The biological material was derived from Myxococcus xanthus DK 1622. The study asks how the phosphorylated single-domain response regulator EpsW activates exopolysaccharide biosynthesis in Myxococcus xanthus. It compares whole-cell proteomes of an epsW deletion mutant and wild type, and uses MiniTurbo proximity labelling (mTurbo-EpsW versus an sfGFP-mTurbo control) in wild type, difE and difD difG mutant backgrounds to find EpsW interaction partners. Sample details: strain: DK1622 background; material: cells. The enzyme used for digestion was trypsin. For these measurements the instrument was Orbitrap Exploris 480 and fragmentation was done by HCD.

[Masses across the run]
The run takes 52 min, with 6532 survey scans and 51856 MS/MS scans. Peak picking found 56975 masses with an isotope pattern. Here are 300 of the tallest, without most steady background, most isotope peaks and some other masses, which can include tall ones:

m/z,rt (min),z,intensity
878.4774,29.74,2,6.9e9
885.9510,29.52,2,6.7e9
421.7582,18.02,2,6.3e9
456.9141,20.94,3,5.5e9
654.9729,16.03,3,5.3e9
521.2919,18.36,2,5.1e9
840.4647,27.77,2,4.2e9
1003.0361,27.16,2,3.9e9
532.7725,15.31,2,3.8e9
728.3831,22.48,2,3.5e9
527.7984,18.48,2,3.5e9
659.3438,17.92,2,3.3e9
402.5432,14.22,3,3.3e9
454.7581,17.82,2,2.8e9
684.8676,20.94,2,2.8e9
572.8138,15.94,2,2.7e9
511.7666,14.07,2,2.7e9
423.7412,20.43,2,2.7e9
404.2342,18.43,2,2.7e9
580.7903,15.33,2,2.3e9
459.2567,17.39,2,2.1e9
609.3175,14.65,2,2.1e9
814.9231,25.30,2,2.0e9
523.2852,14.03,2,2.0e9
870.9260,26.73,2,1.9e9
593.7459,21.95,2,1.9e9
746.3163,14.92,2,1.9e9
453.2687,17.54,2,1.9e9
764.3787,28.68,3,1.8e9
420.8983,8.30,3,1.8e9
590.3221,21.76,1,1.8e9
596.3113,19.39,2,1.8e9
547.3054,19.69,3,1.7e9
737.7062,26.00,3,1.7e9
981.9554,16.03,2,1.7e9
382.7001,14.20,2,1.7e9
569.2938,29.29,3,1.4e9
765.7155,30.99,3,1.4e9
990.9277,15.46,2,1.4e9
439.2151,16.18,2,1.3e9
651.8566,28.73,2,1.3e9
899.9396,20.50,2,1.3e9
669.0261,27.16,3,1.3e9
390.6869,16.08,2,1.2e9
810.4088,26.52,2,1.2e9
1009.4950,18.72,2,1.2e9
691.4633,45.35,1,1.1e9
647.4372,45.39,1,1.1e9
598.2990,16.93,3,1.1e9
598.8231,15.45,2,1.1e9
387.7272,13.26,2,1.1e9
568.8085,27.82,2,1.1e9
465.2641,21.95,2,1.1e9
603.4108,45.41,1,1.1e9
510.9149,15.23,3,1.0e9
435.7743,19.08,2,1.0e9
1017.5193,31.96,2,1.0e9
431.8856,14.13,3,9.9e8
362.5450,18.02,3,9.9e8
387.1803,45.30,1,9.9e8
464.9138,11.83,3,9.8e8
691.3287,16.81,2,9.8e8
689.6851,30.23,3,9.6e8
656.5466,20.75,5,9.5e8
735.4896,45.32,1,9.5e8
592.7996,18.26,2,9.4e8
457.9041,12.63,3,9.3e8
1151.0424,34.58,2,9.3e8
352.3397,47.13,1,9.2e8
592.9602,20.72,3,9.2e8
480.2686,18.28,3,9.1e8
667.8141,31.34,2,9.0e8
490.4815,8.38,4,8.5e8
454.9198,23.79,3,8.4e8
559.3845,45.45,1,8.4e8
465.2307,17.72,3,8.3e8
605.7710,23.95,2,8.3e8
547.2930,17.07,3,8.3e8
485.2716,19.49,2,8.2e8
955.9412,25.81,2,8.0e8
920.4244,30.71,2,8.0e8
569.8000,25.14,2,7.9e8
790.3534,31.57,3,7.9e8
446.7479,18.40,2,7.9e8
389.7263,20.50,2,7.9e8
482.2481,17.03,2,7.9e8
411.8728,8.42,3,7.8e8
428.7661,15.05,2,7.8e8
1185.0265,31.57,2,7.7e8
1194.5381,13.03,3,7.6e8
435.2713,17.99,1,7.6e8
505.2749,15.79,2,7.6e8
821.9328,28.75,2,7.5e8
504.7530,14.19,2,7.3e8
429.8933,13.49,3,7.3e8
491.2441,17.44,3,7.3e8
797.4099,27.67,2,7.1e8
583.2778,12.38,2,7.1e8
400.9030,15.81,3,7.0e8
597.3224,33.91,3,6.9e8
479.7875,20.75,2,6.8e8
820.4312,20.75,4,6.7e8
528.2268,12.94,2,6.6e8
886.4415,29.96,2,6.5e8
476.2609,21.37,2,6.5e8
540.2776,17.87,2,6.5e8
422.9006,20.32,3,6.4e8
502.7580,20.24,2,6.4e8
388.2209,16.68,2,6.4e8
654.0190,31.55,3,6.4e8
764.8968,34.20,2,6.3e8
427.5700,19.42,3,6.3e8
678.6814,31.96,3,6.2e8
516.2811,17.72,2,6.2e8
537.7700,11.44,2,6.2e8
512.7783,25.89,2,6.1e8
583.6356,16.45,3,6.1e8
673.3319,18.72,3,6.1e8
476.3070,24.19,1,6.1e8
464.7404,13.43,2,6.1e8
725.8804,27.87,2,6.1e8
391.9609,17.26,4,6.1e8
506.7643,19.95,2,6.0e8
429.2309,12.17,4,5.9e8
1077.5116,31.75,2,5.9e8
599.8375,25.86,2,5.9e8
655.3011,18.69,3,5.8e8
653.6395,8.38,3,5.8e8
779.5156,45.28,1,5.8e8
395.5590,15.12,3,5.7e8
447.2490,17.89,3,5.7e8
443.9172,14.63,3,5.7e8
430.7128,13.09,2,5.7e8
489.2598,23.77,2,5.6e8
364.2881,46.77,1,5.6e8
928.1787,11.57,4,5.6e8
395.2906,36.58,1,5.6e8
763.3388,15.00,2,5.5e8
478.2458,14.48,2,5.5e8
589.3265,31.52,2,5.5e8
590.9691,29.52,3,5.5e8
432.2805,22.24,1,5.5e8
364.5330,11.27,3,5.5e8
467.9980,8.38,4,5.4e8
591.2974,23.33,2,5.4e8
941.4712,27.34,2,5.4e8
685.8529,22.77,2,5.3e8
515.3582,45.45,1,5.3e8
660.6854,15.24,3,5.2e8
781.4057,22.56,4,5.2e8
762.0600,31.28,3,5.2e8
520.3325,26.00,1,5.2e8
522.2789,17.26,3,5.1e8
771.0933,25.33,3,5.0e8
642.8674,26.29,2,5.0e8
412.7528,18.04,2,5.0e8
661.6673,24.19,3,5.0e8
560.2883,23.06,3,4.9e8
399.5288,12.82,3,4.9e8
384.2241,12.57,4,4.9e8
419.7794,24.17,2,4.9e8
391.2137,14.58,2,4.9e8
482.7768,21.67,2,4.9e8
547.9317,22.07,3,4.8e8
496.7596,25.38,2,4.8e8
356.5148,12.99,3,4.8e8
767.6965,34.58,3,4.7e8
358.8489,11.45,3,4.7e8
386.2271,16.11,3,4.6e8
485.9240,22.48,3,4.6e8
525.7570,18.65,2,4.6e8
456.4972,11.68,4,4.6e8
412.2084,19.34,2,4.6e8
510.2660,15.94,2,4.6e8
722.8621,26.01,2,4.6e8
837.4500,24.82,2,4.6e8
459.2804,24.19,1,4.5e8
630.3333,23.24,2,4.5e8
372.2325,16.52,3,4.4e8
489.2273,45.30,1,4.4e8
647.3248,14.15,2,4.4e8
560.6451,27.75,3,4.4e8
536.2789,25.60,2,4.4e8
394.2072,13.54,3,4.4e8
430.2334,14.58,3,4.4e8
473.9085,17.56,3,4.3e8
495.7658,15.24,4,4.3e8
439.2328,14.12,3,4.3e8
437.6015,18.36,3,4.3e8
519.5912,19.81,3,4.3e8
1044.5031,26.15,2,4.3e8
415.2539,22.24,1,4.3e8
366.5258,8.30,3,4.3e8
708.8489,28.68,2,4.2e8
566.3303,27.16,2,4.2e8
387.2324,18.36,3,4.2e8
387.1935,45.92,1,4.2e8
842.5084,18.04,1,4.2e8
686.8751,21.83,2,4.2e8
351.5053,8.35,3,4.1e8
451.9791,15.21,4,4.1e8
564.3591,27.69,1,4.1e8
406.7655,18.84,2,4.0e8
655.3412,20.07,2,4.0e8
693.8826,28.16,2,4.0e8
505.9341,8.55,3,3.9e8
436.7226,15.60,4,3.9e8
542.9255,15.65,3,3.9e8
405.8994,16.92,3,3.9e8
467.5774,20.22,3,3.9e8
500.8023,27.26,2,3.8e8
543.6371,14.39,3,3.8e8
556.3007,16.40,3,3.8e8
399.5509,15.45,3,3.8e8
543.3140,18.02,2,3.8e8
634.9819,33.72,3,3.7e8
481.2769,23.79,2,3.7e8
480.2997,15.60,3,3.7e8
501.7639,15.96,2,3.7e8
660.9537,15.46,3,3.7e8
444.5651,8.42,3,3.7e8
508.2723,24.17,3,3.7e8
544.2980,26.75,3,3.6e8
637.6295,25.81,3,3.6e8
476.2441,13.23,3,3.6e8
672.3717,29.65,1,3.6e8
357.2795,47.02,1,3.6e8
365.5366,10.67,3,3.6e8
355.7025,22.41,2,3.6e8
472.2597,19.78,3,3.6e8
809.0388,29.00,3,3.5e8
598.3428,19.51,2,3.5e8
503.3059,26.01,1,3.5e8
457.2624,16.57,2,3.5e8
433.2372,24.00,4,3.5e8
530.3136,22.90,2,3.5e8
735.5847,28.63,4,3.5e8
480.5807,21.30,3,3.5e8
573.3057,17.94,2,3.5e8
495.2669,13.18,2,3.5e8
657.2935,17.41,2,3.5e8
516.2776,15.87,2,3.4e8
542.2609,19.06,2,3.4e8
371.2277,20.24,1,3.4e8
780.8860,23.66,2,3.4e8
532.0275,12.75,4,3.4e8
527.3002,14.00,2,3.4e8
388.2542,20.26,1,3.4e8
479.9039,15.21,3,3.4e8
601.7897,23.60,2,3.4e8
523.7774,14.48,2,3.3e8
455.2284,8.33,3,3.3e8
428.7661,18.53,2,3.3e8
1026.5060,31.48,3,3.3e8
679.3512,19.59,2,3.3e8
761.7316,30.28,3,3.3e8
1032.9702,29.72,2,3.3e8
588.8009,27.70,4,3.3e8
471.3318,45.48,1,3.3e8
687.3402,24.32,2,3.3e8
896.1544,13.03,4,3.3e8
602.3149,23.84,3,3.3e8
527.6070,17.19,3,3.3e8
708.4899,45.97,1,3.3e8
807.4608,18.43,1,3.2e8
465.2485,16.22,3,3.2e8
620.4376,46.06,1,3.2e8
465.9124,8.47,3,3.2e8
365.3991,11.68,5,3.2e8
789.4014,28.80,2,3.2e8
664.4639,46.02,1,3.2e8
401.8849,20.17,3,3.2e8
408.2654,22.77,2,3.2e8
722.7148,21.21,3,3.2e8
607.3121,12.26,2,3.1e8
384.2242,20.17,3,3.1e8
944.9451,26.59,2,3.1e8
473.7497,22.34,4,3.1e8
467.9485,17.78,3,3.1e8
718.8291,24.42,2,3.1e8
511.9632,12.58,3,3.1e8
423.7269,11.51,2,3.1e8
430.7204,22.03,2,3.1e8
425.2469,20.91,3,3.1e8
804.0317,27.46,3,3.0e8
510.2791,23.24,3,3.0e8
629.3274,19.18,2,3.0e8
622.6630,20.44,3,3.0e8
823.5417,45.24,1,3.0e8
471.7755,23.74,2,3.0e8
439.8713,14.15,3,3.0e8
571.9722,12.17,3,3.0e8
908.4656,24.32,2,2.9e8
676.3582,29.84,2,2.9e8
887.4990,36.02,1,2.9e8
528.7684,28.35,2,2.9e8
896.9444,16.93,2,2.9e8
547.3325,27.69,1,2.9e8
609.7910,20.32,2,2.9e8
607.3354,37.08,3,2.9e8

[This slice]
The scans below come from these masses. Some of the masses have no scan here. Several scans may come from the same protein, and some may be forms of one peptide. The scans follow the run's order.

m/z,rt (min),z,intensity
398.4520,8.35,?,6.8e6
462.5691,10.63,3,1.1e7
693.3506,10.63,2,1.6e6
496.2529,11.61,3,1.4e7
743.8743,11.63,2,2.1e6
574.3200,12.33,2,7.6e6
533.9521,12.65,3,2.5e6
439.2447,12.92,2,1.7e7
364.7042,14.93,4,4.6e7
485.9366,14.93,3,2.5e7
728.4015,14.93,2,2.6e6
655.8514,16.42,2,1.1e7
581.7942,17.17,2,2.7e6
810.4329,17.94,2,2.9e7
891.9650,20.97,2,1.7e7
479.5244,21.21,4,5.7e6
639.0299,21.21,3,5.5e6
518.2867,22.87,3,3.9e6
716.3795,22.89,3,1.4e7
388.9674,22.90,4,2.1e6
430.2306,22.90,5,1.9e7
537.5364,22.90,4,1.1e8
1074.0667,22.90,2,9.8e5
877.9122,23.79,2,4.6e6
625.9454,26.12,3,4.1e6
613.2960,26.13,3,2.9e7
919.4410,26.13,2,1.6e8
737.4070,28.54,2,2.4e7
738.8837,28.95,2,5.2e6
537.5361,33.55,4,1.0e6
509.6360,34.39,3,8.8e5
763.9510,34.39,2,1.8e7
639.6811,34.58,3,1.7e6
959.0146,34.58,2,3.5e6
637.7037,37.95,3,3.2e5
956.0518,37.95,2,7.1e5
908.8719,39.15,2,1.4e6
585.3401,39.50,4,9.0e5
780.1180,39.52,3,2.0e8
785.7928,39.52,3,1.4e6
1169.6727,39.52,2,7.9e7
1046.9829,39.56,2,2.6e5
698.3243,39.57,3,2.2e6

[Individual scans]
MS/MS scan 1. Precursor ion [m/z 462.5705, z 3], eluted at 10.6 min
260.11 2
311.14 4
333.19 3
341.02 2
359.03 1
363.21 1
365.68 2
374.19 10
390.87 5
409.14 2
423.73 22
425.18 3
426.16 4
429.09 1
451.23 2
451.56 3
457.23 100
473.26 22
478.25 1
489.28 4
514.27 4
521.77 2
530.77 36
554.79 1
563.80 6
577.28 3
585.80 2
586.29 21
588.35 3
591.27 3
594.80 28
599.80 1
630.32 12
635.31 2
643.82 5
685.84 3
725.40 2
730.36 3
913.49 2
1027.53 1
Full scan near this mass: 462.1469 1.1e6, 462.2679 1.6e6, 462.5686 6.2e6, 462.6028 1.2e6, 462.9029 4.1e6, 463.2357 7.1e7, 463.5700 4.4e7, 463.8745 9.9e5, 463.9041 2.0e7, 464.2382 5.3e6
Candidate peptides:
- VC[Carbamidomethyl]VNSTHVATAAR (confidence 0.90)
Assignments: b2 (260.11), y7++ (363.21), y5 (489.28), y10++ (514.27), y11++ (563.80), y6 (588.35), y12-NH3++ (635.31), y12++ (643.82), y7 (725.40), y9 (913.49), y10 (1027.53)

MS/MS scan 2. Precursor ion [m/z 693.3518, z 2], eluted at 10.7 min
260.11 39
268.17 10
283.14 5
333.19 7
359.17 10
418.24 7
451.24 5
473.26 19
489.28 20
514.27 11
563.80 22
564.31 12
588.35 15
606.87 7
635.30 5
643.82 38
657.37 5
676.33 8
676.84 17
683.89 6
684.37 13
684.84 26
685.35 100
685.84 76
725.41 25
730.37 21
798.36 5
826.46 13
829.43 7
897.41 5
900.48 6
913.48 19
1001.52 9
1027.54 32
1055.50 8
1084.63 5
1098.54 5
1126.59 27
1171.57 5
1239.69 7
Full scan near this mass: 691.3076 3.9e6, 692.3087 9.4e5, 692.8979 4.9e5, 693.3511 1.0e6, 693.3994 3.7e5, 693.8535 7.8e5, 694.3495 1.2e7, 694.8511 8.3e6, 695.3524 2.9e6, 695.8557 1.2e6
The same neutral mass as scan 1, in a different charge state and at about the same time. Shared peaks include scan 1's y5, y6, y7, y9, y10, y10++, y11++ and y12++.
Candidate peptides:
- VC[Carbamidomethyl]VNSTHVATAAR (confidence 0.99)
Assignments: b2 (260.11), b3 (359.17), y4 (418.24), y5 (489.28), y10++ (514.27), y11++ (563.80), y6 (588.35), y12-NH3++ (635.30), y12++ (643.82), prec-NH3++ (684.84), y7 (725.41), b7 (798.36), y8 (826.46), y9 (913.48), y10 (1027.54), y11 (1126.59)

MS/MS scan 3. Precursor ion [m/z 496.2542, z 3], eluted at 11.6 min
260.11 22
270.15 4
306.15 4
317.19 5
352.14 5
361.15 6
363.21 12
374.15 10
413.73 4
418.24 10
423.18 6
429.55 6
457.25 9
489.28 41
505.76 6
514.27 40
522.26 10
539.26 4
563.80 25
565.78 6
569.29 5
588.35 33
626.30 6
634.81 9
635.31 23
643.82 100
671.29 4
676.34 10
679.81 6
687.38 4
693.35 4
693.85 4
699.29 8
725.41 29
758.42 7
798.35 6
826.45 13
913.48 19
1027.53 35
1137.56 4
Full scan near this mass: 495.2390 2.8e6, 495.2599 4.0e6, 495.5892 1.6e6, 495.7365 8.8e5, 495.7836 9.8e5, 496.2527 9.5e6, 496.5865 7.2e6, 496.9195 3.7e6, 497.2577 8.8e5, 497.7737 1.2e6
Against scan 1, this peptide measures about 101.05 Da heavier. The peaks in common include scan 1's y6, y7, y7++, y9, y10, y10++, y11++ and y12++. Shifted by that mass: scan 1's b2 to 361.15 (b3 here).
Candidate peptides:
- TVC[Carbamidomethyl]VNSTHVATAAR (confidence 0.99)
Assignments: int(VC[Carbamidomethyl]) (260.11), y3 (317.19), b3 (361.15), y7++ (363.21), int(C[Carbamidomethyl]VN) (374.15), y8++ (413.73), y4 (418.24), y12+++ (429.55), y9++ (457.25), y5 (489.28), y10-NH3++ (505.76), y10++ (514.27), y11++ (563.80), y6 (588.35), y12-H2O++ (634.81), y12-NH3++ (635.31), y12++ (643.82), y13++ (693.35), y13++ 13C (693.85), y7 (725.41), y8 (826.45), y9 (913.48), y10 (1027.53)

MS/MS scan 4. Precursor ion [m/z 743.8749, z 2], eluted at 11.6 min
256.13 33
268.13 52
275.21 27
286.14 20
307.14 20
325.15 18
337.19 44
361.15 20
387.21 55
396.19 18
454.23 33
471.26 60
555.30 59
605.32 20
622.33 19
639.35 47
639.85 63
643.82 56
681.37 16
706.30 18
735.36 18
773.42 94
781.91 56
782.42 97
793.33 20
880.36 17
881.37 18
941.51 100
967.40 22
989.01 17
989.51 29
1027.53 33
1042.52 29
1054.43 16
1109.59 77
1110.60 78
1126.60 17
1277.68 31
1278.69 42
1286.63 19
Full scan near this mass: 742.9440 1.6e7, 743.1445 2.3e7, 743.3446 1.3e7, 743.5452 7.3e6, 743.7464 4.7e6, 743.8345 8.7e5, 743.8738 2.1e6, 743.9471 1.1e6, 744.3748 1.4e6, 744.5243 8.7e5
Same neutral mass as scan 3, in a different charge state and at about the same time. The peaks in common include scan 3's b3, y10 and y12++.
Candidate peptides:
- TVC[Carbamidomethyl]VNSTHVATAAR (confidence 0.55)
Assignments: b3 (361.15), y12++ (643.82), prec-NH3++ (735.36), y10 (1027.53), y11 (1126.60), y12 (1286.63)

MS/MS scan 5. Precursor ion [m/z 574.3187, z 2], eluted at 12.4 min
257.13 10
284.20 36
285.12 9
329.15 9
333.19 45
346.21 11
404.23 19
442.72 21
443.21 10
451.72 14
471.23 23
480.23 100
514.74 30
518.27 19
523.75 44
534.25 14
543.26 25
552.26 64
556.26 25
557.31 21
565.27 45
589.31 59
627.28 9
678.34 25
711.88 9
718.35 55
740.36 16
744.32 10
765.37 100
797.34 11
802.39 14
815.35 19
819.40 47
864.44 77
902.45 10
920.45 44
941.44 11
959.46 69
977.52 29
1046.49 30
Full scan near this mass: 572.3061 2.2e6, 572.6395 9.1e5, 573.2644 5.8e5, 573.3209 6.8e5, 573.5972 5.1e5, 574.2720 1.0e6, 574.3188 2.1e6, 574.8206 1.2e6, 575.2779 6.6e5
Candidate peptides:
- VAIVSGQTSSAK (confidence 0.90)
Assignments: b3 (284.20), y7 (678.34), y8 (765.37), y9 (864.44), y10 (977.52)

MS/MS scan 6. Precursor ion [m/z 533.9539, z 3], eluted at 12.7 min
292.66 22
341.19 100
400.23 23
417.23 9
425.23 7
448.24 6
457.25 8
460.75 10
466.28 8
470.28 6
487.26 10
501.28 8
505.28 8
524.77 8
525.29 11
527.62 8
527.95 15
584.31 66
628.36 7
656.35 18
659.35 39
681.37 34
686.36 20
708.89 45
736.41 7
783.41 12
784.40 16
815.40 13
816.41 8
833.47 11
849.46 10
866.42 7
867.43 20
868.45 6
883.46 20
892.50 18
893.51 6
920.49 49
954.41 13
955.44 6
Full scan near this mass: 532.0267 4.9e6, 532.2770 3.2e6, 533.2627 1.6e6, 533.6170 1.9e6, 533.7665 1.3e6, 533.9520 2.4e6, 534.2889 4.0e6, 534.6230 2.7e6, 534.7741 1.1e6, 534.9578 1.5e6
Candidate peptides:
- RLEAWKEGQTPGAR selected as M+1 (confidence 0.90)
Assignments: y4 (400.23), b7-H2O++ (448.24), b7++ (457.25), b4 (470.28), y5 (501.28), prec-H2O+++ (527.62), prec-NH3+++ (527.95), b5 (656.35), y7 (686.36), y8 (815.40)

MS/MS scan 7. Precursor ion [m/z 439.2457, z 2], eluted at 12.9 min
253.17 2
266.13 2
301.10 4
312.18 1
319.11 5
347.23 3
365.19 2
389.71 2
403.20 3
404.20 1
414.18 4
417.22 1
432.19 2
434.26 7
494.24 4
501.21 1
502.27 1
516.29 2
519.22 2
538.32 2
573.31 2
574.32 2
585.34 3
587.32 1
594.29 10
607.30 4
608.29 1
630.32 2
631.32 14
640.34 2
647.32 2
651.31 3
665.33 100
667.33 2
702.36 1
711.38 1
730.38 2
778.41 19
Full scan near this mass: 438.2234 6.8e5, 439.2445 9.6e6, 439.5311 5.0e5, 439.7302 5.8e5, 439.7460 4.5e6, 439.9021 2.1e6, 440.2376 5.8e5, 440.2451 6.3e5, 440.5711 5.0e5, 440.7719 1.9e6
Candidate peptides:
- VIAC[Carbamidomethyl]SLSK (confidence 0.99)
Assignments: int(AC[Carbamidomethyl]S-H2O) (301.10), int(AC[Carbamidomethyl]S) (319.11), y3 (347.23), y7++ (389.71), int(IAC[Carbamidomethyl]S) (432.19), y4 (434.26), y5 (594.29), y6-H2O (647.32), y6 (665.33), y7 (778.41)
Likely also present: HQVELANELHK, 3+, precursor 439.90. Ions: b2 (266.13), b3 (365.19), b4 (494.24), y5 (640.34), y6 (711.38)

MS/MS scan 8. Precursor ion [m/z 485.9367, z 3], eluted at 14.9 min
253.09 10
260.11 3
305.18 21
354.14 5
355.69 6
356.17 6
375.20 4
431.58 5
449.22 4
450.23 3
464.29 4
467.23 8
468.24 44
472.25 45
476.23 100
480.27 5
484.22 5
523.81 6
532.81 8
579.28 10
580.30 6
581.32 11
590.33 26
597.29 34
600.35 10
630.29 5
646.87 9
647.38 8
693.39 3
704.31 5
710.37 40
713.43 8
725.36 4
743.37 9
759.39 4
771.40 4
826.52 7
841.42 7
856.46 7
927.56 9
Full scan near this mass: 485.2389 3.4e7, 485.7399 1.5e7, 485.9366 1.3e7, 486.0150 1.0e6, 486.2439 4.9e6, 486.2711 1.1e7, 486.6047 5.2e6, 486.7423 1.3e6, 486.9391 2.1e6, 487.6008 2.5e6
Candidate peptides:
- YIDHTLLKPEAR (confidence 0.99)
Assignments: int(DHT) (354.14), y3 (375.20), y11+++ (431.58), y8++ (464.29), int(IDHT) (467.23), y4 (472.25), prec-NH3+++ (480.27), y9-H2O++ (523.81), y9++ (532.81), y10-H2O++ (581.32), y10++ (590.33), y5 (600.35), b5 (630.29), y11++ (646.87), y6 (713.43), b6-H2O (725.36), b6 (743.37), y7 (826.52), b7 (856.46), y8 (927.56)

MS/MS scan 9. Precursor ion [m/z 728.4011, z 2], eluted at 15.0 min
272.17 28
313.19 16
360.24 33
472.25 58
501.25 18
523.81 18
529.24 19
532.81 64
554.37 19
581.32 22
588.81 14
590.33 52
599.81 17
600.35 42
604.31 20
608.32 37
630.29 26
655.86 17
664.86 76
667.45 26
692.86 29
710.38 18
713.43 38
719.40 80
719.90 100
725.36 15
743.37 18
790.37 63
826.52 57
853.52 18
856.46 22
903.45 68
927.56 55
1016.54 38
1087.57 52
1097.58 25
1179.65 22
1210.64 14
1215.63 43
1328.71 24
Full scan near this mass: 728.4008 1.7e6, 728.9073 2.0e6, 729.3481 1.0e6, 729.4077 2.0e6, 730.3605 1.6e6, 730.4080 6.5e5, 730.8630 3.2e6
Same neutral mass as scan 8, at another charge and at about the same time. Shared peaks include that scan's b7, y4, y5, y6, y7, y8, y9++ and y10++.
Candidate peptides:
- YIDHTLLKPEAR (confidence 0.99)
Assignments: y4 (472.25), y9-H2O++ (523.81), b4 (529.24), y9++ (532.81), y10-H2O++ (581.32), y10++ (590.33), y5 (600.35), b5 (630.29), y6 (713.43), prec-H2O++ (719.40), prec-NH3++ (719.90), b6-H2O (725.36), b6 (743.37), y7 (826.52), b7 (856.46), y8 (927.56), y10 (1179.65), b10 (1210.64)

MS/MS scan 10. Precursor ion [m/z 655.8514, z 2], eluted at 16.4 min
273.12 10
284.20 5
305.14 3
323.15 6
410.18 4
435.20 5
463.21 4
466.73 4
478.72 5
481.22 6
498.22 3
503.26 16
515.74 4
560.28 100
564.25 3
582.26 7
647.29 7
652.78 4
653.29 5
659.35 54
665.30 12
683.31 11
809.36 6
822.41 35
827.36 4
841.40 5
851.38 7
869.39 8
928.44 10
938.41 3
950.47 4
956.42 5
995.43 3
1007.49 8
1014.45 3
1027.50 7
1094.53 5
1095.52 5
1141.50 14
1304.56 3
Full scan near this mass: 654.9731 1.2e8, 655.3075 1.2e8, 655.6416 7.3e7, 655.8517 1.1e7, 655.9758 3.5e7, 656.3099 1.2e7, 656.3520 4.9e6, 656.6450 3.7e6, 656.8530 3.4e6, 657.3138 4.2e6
Compared with scan 5, the neutral mass is about 163.07 Da heavier. Shared peaks include scan 5's b3. Shifted by that mass: that scan's y7 to 841.40 (y8 here), y8 to 928.44 (y9 here), y9 to 1027.50 (y10 here).
Candidate peptides:
- VAIVSGQTSSAKY (confidence 0.70)
Assignments: b3 (284.20), y8 (841.40), y9 (928.44), y10 (1027.50)

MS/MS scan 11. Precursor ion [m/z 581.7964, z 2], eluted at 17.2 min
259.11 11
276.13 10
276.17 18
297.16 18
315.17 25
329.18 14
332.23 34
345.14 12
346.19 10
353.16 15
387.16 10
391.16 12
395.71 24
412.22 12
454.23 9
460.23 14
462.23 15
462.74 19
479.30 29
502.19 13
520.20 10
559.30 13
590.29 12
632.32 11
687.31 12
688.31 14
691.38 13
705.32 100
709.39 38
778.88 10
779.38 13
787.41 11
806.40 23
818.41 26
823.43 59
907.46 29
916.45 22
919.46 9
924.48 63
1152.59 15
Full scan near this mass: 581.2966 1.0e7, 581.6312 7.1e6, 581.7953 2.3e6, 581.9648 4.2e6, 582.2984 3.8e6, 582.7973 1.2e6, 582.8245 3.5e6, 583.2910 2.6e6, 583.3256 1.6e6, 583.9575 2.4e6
Candidate peptides:
- FVEDIANQAR (confidence 0.75)
Assignments: y5 (559.30), y7 (787.41), y8 (916.45)

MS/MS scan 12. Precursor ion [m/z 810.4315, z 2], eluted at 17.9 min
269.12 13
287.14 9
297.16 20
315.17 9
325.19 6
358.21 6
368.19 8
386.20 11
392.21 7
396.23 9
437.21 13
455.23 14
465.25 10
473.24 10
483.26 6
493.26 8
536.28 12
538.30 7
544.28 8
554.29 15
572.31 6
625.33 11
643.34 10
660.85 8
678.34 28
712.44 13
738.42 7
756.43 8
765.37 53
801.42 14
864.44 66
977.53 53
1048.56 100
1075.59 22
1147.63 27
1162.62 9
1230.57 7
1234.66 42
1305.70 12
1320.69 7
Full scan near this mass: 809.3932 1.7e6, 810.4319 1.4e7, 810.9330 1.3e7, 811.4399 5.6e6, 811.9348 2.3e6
Compared with scan 5, this peptide measures about 472.23 Da heavier. The peaks in common include scan 5's y7, y8, y9 and y10. Moved by the same mass: that scan's b3 to 756.43 (b9 here).
Candidate peptides:
- VGASASVAIVSGQTSSAK (confidence 0.99)
Assignments: int(GQT-H2O) (269.12), int(GQT) (287.14), b4-H2O (297.16), b4 (315.17), a5 (358.21), b5-H2O (368.19), b5 (386.20), y4 (392.21), b6-H2O (455.23), b6 (473.24), y5 (493.26), b7-H2O (554.29), b7 (572.31), b8-H2O (625.33), b8 (643.34), y7 (678.34), b9-H2O (738.42), b9 (756.43), y8 (765.37), y9 (864.44), y10 (977.53), y11 (1048.56), y12 (1147.63), y13 (1234.66), y14 (1305.70)

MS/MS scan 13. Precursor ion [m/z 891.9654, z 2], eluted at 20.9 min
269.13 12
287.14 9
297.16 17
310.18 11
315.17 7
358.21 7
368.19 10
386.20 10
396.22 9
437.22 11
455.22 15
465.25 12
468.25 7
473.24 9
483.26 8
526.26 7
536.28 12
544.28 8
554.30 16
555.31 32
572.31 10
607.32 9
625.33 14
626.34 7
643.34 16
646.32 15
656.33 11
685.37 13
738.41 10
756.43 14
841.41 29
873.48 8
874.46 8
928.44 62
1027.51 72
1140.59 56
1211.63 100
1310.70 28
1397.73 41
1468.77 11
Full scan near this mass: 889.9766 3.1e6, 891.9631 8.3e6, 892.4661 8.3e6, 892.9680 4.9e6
Compared with scan 12, this peptide measures about 163.07 Da heavier. Recurring here: scan 12's b4, b5, b6, b7, b8 and b9. Moved by the same mass: that scan's y5 to 656.33 (y6 here), y7 to 841.41 (y8 here), y8 to 928.44 (y9 here), y9 to 1027.51 (y10 here), y10 to 1140.59 (y11 here).
Candidate peptides:
- VGASASVAIVSGQTSSAKY (confidence 0.99)
Assignments: int(GQT-H2O) (269.13), int(GQT) (287.14), b4-H2O (297.16), y2 (310.18), b4 (315.17), a5 (358.21), b5-H2O (368.19), b5 (386.20), b6-H2O (455.22), y4 (468.25), b6 (473.24), b7-H2O (554.30), b7 (572.31), b8-H2O (625.33), b8 (643.34), y6 (656.33), b9-H2O (738.41), b9 (756.43), y8 (841.41), y9 (928.44), y10 (1027.51), y11 (1140.59), y12 (1211.63), y13 (1310.70), y14 (1397.73), y15 (1468.77)

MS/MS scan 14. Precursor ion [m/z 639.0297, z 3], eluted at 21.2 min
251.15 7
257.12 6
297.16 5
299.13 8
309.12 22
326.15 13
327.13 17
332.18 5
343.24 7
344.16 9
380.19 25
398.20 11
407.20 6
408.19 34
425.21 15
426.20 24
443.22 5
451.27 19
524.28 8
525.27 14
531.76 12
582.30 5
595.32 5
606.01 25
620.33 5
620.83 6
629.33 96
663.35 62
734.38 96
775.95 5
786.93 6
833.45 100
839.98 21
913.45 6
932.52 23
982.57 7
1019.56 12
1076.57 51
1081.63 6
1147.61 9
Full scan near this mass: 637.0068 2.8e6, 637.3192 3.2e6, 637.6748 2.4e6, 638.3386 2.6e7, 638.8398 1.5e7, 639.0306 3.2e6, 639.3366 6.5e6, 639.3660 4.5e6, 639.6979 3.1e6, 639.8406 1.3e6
Candidate peptides:
- VHQDIAAVVEASRPVPVK (confidence 0.75)
Assignments: b5++ (297.16), y3 (343.24), y17+++ (606.01), y15++ (775.95), b15++ (786.93), y16++ (839.98), y9 (982.57), y10 (1081.63)

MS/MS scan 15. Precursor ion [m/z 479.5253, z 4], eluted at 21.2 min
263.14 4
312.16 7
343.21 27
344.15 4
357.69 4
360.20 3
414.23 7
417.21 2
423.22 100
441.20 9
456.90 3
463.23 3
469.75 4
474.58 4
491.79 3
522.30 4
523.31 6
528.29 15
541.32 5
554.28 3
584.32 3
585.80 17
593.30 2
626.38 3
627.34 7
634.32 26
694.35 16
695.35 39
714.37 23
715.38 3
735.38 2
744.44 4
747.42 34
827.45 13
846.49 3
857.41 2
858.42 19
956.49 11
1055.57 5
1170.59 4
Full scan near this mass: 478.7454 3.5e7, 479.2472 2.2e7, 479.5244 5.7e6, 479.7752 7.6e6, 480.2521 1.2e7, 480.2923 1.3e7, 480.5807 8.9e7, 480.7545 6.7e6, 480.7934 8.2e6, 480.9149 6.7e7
Candidate peptides:
- VHQDIAAVVEASRPVPVK (confidence 0.80)
Assignments: y9++ (491.79), y10++ (541.32), b5 (593.30), y12++ (626.38), b7 (735.38)

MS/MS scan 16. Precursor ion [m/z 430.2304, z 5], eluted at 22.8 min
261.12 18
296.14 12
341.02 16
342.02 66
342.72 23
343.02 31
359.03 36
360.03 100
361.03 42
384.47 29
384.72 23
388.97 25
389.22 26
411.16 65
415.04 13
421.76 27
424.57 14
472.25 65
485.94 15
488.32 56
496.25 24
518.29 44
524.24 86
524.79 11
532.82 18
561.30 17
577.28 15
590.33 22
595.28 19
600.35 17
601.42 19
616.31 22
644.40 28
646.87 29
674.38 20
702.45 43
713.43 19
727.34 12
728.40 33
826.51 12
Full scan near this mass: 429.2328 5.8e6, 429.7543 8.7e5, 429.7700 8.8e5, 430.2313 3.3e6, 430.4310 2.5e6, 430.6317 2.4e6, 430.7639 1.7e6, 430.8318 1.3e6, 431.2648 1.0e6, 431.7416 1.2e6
Relative to scan 8, the neutral mass is about 691.33 Da heavier. Recurring here: scan 8's y4, y5, y6, y7, y9++, y10++ and y11++.
Candidate peptides:
- SHADLAPYIDHTLLKPEAR (confidence 0.99)
Assignments: b3 (296.14), b4 (411.16), y4 (472.25), y12+++ (485.94), a5 (496.25), y13+++ (518.29), b5 (524.24), y9++ (532.82), b6-H2O (577.28), y10++ (590.33), b6 (595.28), y5 (600.35), y11++ (646.87), y6 (713.43), int(PYIDHT) (727.34), y12++ (728.40), y7 (826.51)

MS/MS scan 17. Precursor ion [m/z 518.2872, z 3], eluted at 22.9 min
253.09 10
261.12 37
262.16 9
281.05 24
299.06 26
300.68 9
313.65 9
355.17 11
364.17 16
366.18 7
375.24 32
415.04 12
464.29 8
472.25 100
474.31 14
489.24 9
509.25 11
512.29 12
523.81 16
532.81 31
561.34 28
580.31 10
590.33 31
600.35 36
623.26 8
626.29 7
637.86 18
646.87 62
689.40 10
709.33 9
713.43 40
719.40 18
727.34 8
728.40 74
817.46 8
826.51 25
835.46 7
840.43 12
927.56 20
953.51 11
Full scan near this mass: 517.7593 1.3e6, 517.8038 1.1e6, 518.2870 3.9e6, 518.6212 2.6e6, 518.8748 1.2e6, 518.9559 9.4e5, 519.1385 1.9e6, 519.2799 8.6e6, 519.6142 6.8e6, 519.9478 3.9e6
Relative to scan 8, the neutral mass is about 97.05 Da heavier. Shared peaks include scan 8's y5, y6, y7, y8, y8++, y9++, y10++ and y11++. Shifted by that mass: scan 8's b5 to 727.34 (b6 here), b6 to 840.43 (b7 here), b7 to 953.51 (b8 here).
Candidate peptides:
- PYIDHTLLKPEAR (confidence 0.99)
Assignments: int(DH) (253.09), b2 (261.12), y5++ (300.68), b5++ (313.65), b6-H2O++ (355.17), b6++ (364.17), int(IDH) (366.18), y8++ (464.29), y4 (472.25), b4 (489.24), prec-H2O+++ (512.29), y9-H2O++ (523.81), y9++ (532.81), y10++ (590.33), y5 (600.35), b5 (626.29), y11-H2O++ (637.86), y11++ (646.87), b6-H2O (709.33), y6 (713.43), y12-H2O++ (719.40), b6 (727.34), y12++ (728.40), y7 (826.51), b7 (840.43), y8 (927.56), b8 (953.51)

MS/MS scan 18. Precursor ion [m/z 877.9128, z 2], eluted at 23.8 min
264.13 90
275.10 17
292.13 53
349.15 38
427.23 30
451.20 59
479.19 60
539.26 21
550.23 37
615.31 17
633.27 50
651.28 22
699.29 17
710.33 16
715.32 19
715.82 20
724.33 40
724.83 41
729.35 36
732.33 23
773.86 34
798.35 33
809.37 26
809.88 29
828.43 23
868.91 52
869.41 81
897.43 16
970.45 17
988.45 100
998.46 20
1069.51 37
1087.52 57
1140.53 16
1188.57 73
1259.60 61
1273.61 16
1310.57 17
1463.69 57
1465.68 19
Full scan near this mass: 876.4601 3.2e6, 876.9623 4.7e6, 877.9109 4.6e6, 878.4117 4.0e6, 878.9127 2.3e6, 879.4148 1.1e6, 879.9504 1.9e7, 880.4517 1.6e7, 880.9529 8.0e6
Candidate peptides:
- QYGFATVC[Carbamidomethyl]VNSTHVAT (confidence 0.99)
Assignments: a2 (264.13), b2-NH3 (275.10), b2 (292.13), b3 (349.15), y4 (427.23), b4-NH3 (479.19), b5-NH3 (550.23), y6 (615.31), b6-NH3 (651.28), b13-H2O++ (724.33), b13-H2O++ 13C (724.83), y7 (729.35), b14-H2O++ (773.86), b15-H2O++ (809.37), b15-NH3++ (809.88), y8 (828.43), prec-H2O++ (868.91), prec-NH3++ (869.41), y9 (988.45), y10-H2O (1069.51), y10 (1087.52), y11 (1188.57), y12 (1259.60), b12-H2O (1310.57), y14 (1463.69)

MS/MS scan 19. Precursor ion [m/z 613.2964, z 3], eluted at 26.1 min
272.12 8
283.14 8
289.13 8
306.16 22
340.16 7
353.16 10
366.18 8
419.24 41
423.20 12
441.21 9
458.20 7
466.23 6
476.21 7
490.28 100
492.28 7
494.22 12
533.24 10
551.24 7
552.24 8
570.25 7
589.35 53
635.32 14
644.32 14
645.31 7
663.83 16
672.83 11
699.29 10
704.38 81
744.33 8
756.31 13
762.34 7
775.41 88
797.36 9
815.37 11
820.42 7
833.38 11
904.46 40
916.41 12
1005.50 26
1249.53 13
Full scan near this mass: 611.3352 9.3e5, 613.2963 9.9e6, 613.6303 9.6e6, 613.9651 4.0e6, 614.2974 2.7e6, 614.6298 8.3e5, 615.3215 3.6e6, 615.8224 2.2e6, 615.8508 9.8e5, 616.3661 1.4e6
Candidate peptides:
- TSTGFGPGGATEADVALMR (confidence 0.99)
Assignments: b3-H2O (272.12), int(PGGA) (283.14), y2-NH3 (289.13), y2 (306.16), y3 (419.24), a5 (466.23), b5-H2O (476.21), y4 (490.28), b5 (494.22), b6-H2O (533.24), b6 (551.24), y5 (589.35), y13-H2O++ (635.32), y13++ (644.32), y14-H2O++ (663.83), y14++ (672.83), y6 (704.38), b9-H2O (744.33), b9 (762.34), y7 (775.41), b10-H2O (815.37), b10 (833.38), y8 (904.46), b11-H2O (916.41), y9 (1005.50), b14 (1249.53)

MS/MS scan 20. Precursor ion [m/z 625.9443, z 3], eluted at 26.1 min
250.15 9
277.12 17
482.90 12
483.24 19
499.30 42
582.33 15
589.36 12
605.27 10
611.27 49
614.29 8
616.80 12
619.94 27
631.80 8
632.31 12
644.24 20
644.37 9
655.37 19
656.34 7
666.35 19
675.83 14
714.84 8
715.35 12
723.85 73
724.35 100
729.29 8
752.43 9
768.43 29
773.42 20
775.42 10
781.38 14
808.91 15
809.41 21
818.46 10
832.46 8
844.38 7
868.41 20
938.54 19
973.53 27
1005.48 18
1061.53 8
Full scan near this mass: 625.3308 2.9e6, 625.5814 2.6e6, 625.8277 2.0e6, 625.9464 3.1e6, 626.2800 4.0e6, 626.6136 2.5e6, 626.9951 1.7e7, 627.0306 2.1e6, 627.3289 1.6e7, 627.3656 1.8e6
Candidate peptides:
- TSTGFGPGGATEADVALMR plus a calcium ion in place of two protons (+37.947 Da), site not determined (confidence 0.40)
Assignments: y5 (589.36), prec-H2O+++ (619.94), y7 (775.42), y17++ (844.38)

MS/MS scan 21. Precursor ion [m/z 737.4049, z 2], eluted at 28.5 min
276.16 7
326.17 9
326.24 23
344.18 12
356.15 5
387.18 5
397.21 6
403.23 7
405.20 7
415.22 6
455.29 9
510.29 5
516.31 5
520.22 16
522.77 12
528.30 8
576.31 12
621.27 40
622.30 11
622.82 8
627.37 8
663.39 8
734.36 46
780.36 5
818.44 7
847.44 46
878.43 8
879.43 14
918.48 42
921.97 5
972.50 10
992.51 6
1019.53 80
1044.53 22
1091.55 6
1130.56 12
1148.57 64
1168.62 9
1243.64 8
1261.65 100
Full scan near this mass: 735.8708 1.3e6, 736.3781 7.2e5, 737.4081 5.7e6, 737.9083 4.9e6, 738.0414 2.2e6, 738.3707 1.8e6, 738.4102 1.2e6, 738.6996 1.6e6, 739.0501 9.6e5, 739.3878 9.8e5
Candidate peptides:
- VILETALLTDEEK (confidence 0.99)
Assignments: y2 (276.16), int(LET-H2O) (326.17), b3 (326.24), int(LET) (344.18), y3 (405.20), y7-H2O++ (415.22), b4 (455.29), y4 (520.22), y5 (621.27), b6 (627.37), y6 (734.36), y7 (847.44), y8 (918.48), y9 (1019.53), y10-H2O (1130.56), y10 (1148.57), y11-H2O (1243.64), y11 (1261.65)
Likely also present: TFLITHQMPVPEELGSGTVR, 3+, precursor 738.05. Ions: y6 (576.31), y8 (818.44), b8 (972.50), y10 (1044.53), b10 (1168.62)

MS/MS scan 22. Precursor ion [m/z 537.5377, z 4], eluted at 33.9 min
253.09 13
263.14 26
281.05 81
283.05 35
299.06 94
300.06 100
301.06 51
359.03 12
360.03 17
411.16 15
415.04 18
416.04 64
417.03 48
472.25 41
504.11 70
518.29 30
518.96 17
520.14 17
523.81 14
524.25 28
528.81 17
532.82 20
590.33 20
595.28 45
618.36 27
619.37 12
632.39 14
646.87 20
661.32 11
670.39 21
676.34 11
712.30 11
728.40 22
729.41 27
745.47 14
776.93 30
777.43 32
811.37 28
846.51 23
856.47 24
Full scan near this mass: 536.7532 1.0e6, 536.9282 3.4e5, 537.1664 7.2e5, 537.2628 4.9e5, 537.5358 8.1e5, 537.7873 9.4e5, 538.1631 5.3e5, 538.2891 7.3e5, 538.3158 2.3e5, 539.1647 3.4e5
Same neutral mass as scan 16, at another charge, but 11 min later. Recurring here: that scan's b5, b6, y4, y9++, y10++, y11++, y12++ and y13+++.
Candidate peptides:
- SHADLAPYIDHTLLKPEAR (confidence 0.99)
Assignments: b4 (411.16), y4 (472.25), y13+++ (518.29), y9-H2O++ (523.81), b5 (524.25), y9++ (532.82), y10++ (590.33), b6 (595.28), y11++ (646.87), b12++ (661.32), y12++ (728.40), y13++ (776.93), y13++ 13C (777.43)

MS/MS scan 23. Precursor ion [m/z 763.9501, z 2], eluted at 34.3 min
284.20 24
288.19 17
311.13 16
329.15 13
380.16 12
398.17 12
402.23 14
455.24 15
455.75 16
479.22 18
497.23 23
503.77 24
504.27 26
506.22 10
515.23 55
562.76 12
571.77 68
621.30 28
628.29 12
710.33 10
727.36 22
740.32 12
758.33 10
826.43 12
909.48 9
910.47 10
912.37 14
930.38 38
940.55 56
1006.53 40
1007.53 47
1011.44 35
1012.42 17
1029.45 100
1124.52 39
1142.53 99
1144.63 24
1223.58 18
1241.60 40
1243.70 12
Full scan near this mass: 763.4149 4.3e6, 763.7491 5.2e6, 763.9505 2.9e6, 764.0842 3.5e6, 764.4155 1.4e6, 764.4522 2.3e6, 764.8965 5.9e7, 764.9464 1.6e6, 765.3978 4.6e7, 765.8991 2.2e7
Candidate peptides:
- IAVVGFPLGASLPSAK (confidence 0.80)
Assignments: b3 (284.20), y4 (402.23), y10 (940.55), y12 (1144.63), y13 (1243.70)

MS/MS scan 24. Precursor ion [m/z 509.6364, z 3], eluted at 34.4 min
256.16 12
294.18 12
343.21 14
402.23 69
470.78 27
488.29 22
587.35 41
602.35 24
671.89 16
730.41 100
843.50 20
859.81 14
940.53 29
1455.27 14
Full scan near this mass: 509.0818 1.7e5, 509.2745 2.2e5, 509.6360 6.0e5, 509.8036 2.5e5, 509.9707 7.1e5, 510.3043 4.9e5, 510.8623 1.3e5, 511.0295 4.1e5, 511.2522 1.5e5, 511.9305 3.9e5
Candidate peptides:
- IAVVGFPLGASLPSAK (confidence 0.90)
Assignments: y4 (402.23), y10++ (470.78), b6 (587.35), y6 (602.35), y14++ (671.89), y8 (730.41), y9 (843.50), y10 (940.53)

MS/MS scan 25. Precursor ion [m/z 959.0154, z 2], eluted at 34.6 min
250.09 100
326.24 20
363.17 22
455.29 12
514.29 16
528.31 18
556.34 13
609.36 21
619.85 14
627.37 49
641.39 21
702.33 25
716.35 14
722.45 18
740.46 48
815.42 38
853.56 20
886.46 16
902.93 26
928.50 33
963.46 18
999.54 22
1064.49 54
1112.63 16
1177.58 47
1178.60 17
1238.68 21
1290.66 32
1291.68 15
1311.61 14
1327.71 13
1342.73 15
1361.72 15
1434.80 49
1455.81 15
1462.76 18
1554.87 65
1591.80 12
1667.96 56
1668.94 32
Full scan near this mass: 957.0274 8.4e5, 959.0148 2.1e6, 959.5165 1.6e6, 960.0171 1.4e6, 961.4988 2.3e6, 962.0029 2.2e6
Relative to scan 21, this peptide measures about 443.22 Da heavier. Shared peaks include scan 21's b3, b4 and b6. Shifted by that mass: scan 21's y4 to 963.46 (y8 here), y5 to 1064.49 (y9 here), y6 to 1177.58 (y10 here), y7 to 1290.66 (y11 here), y8 to 1361.72 (y12 here).
Candidate peptides:
- VILETALLTDEEKVIAC[Carbamidomethyl] (confidence 0.99)
Assignments: y2 (250.09), b3 (326.24), y3 (363.17), b4 (455.29), b5 (556.34), b6-H2O (609.36), b6 (627.37), b7-H2O (722.45), b7 (740.46), b8 (853.56), y8 (963.46), y9 (1064.49), y10 (1177.58), y11 (1290.66), b12 (1327.71), y12 (1361.72), b13 (1455.81), y13 (1462.76), b14 (1554.87), y14 (1591.80), b15 (1667.96)

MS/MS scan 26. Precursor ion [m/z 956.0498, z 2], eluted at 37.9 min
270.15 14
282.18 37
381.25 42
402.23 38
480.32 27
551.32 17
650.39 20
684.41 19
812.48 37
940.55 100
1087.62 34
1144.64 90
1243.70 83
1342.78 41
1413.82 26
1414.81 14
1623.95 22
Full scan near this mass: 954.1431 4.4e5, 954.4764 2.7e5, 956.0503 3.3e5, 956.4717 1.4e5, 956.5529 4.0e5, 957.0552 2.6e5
Candidate peptides:
- STVPIAVVGFPLGASLPSAK (confidence 0.90)
Assignments: b3-H2O (270.15), int(PIA) (282.18), int(VPIA) (381.25), y4 (402.23), int(PIAVV) (480.32), b6-H2O (551.32), b7-H2O (650.39), y17++ (812.48), y10 (940.55), y11 (1087.62), y12 (1144.64), y13 (1243.70), y14 (1342.78), y15 (1413.82), y17 (1623.95)

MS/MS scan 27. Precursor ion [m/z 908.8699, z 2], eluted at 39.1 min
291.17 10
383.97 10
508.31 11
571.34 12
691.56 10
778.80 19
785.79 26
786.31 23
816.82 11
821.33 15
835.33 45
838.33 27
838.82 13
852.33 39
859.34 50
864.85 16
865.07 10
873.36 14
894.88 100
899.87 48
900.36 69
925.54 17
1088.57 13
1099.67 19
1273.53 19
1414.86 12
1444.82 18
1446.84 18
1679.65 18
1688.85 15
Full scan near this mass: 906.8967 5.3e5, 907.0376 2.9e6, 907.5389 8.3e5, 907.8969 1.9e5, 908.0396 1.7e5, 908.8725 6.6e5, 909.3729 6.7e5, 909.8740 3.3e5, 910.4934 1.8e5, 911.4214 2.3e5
Candidate peptides: no confident match

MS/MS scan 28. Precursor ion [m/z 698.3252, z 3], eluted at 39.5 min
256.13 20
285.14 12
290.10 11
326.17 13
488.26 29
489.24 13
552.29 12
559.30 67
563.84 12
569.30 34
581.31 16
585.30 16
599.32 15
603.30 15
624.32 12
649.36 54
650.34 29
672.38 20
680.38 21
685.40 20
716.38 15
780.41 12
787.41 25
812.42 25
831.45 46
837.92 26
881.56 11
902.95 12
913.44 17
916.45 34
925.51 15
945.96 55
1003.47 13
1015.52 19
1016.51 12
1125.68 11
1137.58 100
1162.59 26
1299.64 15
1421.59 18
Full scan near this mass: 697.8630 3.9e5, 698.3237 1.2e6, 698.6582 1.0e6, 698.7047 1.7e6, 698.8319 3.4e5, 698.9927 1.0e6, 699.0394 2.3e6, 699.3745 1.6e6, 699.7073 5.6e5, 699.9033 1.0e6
Candidate peptides:
- SDSEDLFHFVEDIANQAR (confidence 0.99)
Assignments: b3 (290.10), y4 (488.26), y5 (559.30), y6 (672.38), y13++ (780.41), y7 (787.41), y14++ (837.92), y8 (916.45), y16++ (945.96), y17++ (1003.47), y9 (1015.52), y10 (1162.59), y11 (1299.64), b12 (1421.59)
Likely also present: SSVLDTILQPDLYPELYK, 3+, precursor 698.71. Ions: b6 (603.30), y5 (649.36), b7 (716.38), y6 (812.42), y7 (925.51), y9 (1137.58)

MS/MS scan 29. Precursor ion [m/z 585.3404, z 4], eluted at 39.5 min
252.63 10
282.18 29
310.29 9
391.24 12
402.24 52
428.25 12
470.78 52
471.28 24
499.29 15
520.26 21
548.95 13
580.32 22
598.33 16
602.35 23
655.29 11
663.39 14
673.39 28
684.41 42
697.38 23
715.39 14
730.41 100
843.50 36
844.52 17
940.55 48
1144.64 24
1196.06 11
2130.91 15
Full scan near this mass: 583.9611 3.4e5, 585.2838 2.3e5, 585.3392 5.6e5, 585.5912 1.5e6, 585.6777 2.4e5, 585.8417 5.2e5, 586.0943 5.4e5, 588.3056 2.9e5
Compared with scan 26, the neutral mass is about 427.25 Da heavier. Shared peaks include scan 26's y4, y10 and y12.
Candidate peptides:
- VLAGSSTVPIAVVGFPLGASLPSAK (confidence 0.90)
Assignments: int(PIA) (282.18), y4 (402.24), b5 (428.25), y10++ (470.78), b7-H2O (598.33), y6 (602.35), y14-NH3++ (663.39), y7 (673.39), b8-H2O (697.38), b8 (715.39), y8 (730.41), y9 (843.50), y10 (940.55), y12 (1144.64)

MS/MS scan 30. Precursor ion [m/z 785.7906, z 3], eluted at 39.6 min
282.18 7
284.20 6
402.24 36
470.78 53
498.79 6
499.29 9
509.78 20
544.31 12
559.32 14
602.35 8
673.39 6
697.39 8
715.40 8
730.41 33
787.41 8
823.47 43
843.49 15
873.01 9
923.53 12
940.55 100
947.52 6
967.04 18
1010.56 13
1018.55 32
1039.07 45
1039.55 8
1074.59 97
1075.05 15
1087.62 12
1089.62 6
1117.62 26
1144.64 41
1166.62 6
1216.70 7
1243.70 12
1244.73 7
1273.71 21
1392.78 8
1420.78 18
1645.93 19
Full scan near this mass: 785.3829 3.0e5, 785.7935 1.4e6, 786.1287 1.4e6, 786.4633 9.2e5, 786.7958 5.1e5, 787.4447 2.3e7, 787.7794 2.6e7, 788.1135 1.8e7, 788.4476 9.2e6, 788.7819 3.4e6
Candidate peptides:
- VLAGTSTVPIAVVGFPLGASLPSAK selected as M+3 (confidence 0.90)
Assignments: int(PIA) (282.18), b3 (284.20), y4 (402.24), y10++ (470.78), y11++ (544.31), y6 (602.35), y7 (673.39), y8 (730.41), y9 (843.49), y10-NH3 (923.53), y10 (940.55), y11 (1087.62), y12 (1144.64), y13 (1243.70)

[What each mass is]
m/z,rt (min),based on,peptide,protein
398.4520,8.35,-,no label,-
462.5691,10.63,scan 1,VC[Carbamidomethyl]VNSTHVATAAR,deoC
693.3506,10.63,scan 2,VC[Carbamidomethyl]VNSTHVATAAR,deoC
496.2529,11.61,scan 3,TVC[Carbamidomethyl]VNSTHVATAAR,deoC
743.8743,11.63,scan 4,TVC[Carbamidomethyl]VNSTHVATAAR (uncertain),"deoC, if the peptide is right"
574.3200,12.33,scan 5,VAIVSGQTSSAK,deoC
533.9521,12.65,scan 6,RLEAWKEGQTPGAR selected as M+1,deoC
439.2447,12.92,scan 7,VIAC[Carbamidomethyl]SLSK,deoC
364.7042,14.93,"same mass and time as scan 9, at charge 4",YIDHTLLKPEAR,deoC
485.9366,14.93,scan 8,YIDHTLLKPEAR,deoC
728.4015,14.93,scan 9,YIDHTLLKPEAR,deoC
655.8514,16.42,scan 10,VAIVSGQTSSAKY (uncertain),"deoC, if the peptide is right"
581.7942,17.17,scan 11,FVEDIANQAR (uncertain),"deoC, if the peptide is right"
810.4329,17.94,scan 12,VGASASVAIVSGQTSSAK,a variant or close relative of deoC
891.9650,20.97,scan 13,VGASASVAIVSGQTSSAKY,a variant or close relative of deoC
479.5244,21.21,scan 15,VHQDIAAVVEASRPVPVK (uncertain),"deoC, if the peptide is right"
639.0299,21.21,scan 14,VHQDIAAVVEASRPVPVK (uncertain),"deoC, if the peptide is right"
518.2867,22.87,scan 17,PYIDHTLLKPEAR,deoC
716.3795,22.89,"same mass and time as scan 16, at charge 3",SHADLAPYIDHTLLKPEAR,deoC
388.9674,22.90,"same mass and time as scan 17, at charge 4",PYIDHTLLKPEAR,deoC
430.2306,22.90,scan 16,SHADLAPYIDHTLLKPEAR,deoC
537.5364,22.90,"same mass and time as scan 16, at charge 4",SHADLAPYIDHTLLKPEAR,deoC
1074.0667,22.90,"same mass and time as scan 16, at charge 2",SHADLAPYIDHTLLKPEAR,deoC
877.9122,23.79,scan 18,QYGFATVC[Carbamidomethyl]VNSTHVAT,deoC
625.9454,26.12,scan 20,"TSTGFGPGGATEADVALMR, carrying a calcium ion in place of two protons (+37.947 Da) at an undetermined site (only a guess)","deoC, if the peptide is right"
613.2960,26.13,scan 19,TSTGFGPGGATEADVALMR,deoC
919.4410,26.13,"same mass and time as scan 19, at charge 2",TSTGFGPGGATEADVALMR,deoC
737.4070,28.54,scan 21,VILETALLTDEEK,deoC
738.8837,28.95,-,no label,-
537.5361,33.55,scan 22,SHADLAPYIDHTLLKPEAR,deoC
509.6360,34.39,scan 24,IAVVGFPLGASLPSAK,deoC
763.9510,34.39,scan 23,IAVVGFPLGASLPSAK (uncertain),"deoC, if the peptide is right"
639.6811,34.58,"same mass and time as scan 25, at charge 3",VILETALLTDEEKVIAC[Carbamidomethyl],deoC
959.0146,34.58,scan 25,VILETALLTDEEKVIAC[Carbamidomethyl],deoC
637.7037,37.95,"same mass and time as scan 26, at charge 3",STVPIAVVGFPLGASLPSAK,deoC
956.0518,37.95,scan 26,STVPIAVVGFPLGASLPSAK,deoC
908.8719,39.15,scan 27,no label,-
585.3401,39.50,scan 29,VLAGSSTVPIAVVGFPLGASLPSAK,a variant or close relative of deoC
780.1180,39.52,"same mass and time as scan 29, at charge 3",VLAGSSTVPIAVVGFPLGASLPSAK,a variant or close relative of deoC
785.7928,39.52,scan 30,VLAGTSTVPIAVVGFPLGASLPSAK selected as M+3,deoC
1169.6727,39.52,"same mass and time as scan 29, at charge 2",VLAGSSTVPIAVVGFPLGASLPSAK,a variant or close relative of deoC
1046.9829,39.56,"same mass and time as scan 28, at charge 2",SDSEDLFHFVEDIANQAR,deoC
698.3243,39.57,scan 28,SDSEDLFHFVEDIANQAR,deoC

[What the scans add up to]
- Scans 1, 2, 3, 5, 6, 7, 8, 9, 12, 13, 16, 17, 18, 19, 21, 22, 24, 25, 26, 28, 29 and 30: 19 peptides of Deoxyribose-phosphate aldolase (deoC, A0A7Y4IIG1) or of its close relatives. Scans 4, 10, 11, 14, 15, 20 and 23 may belong here too.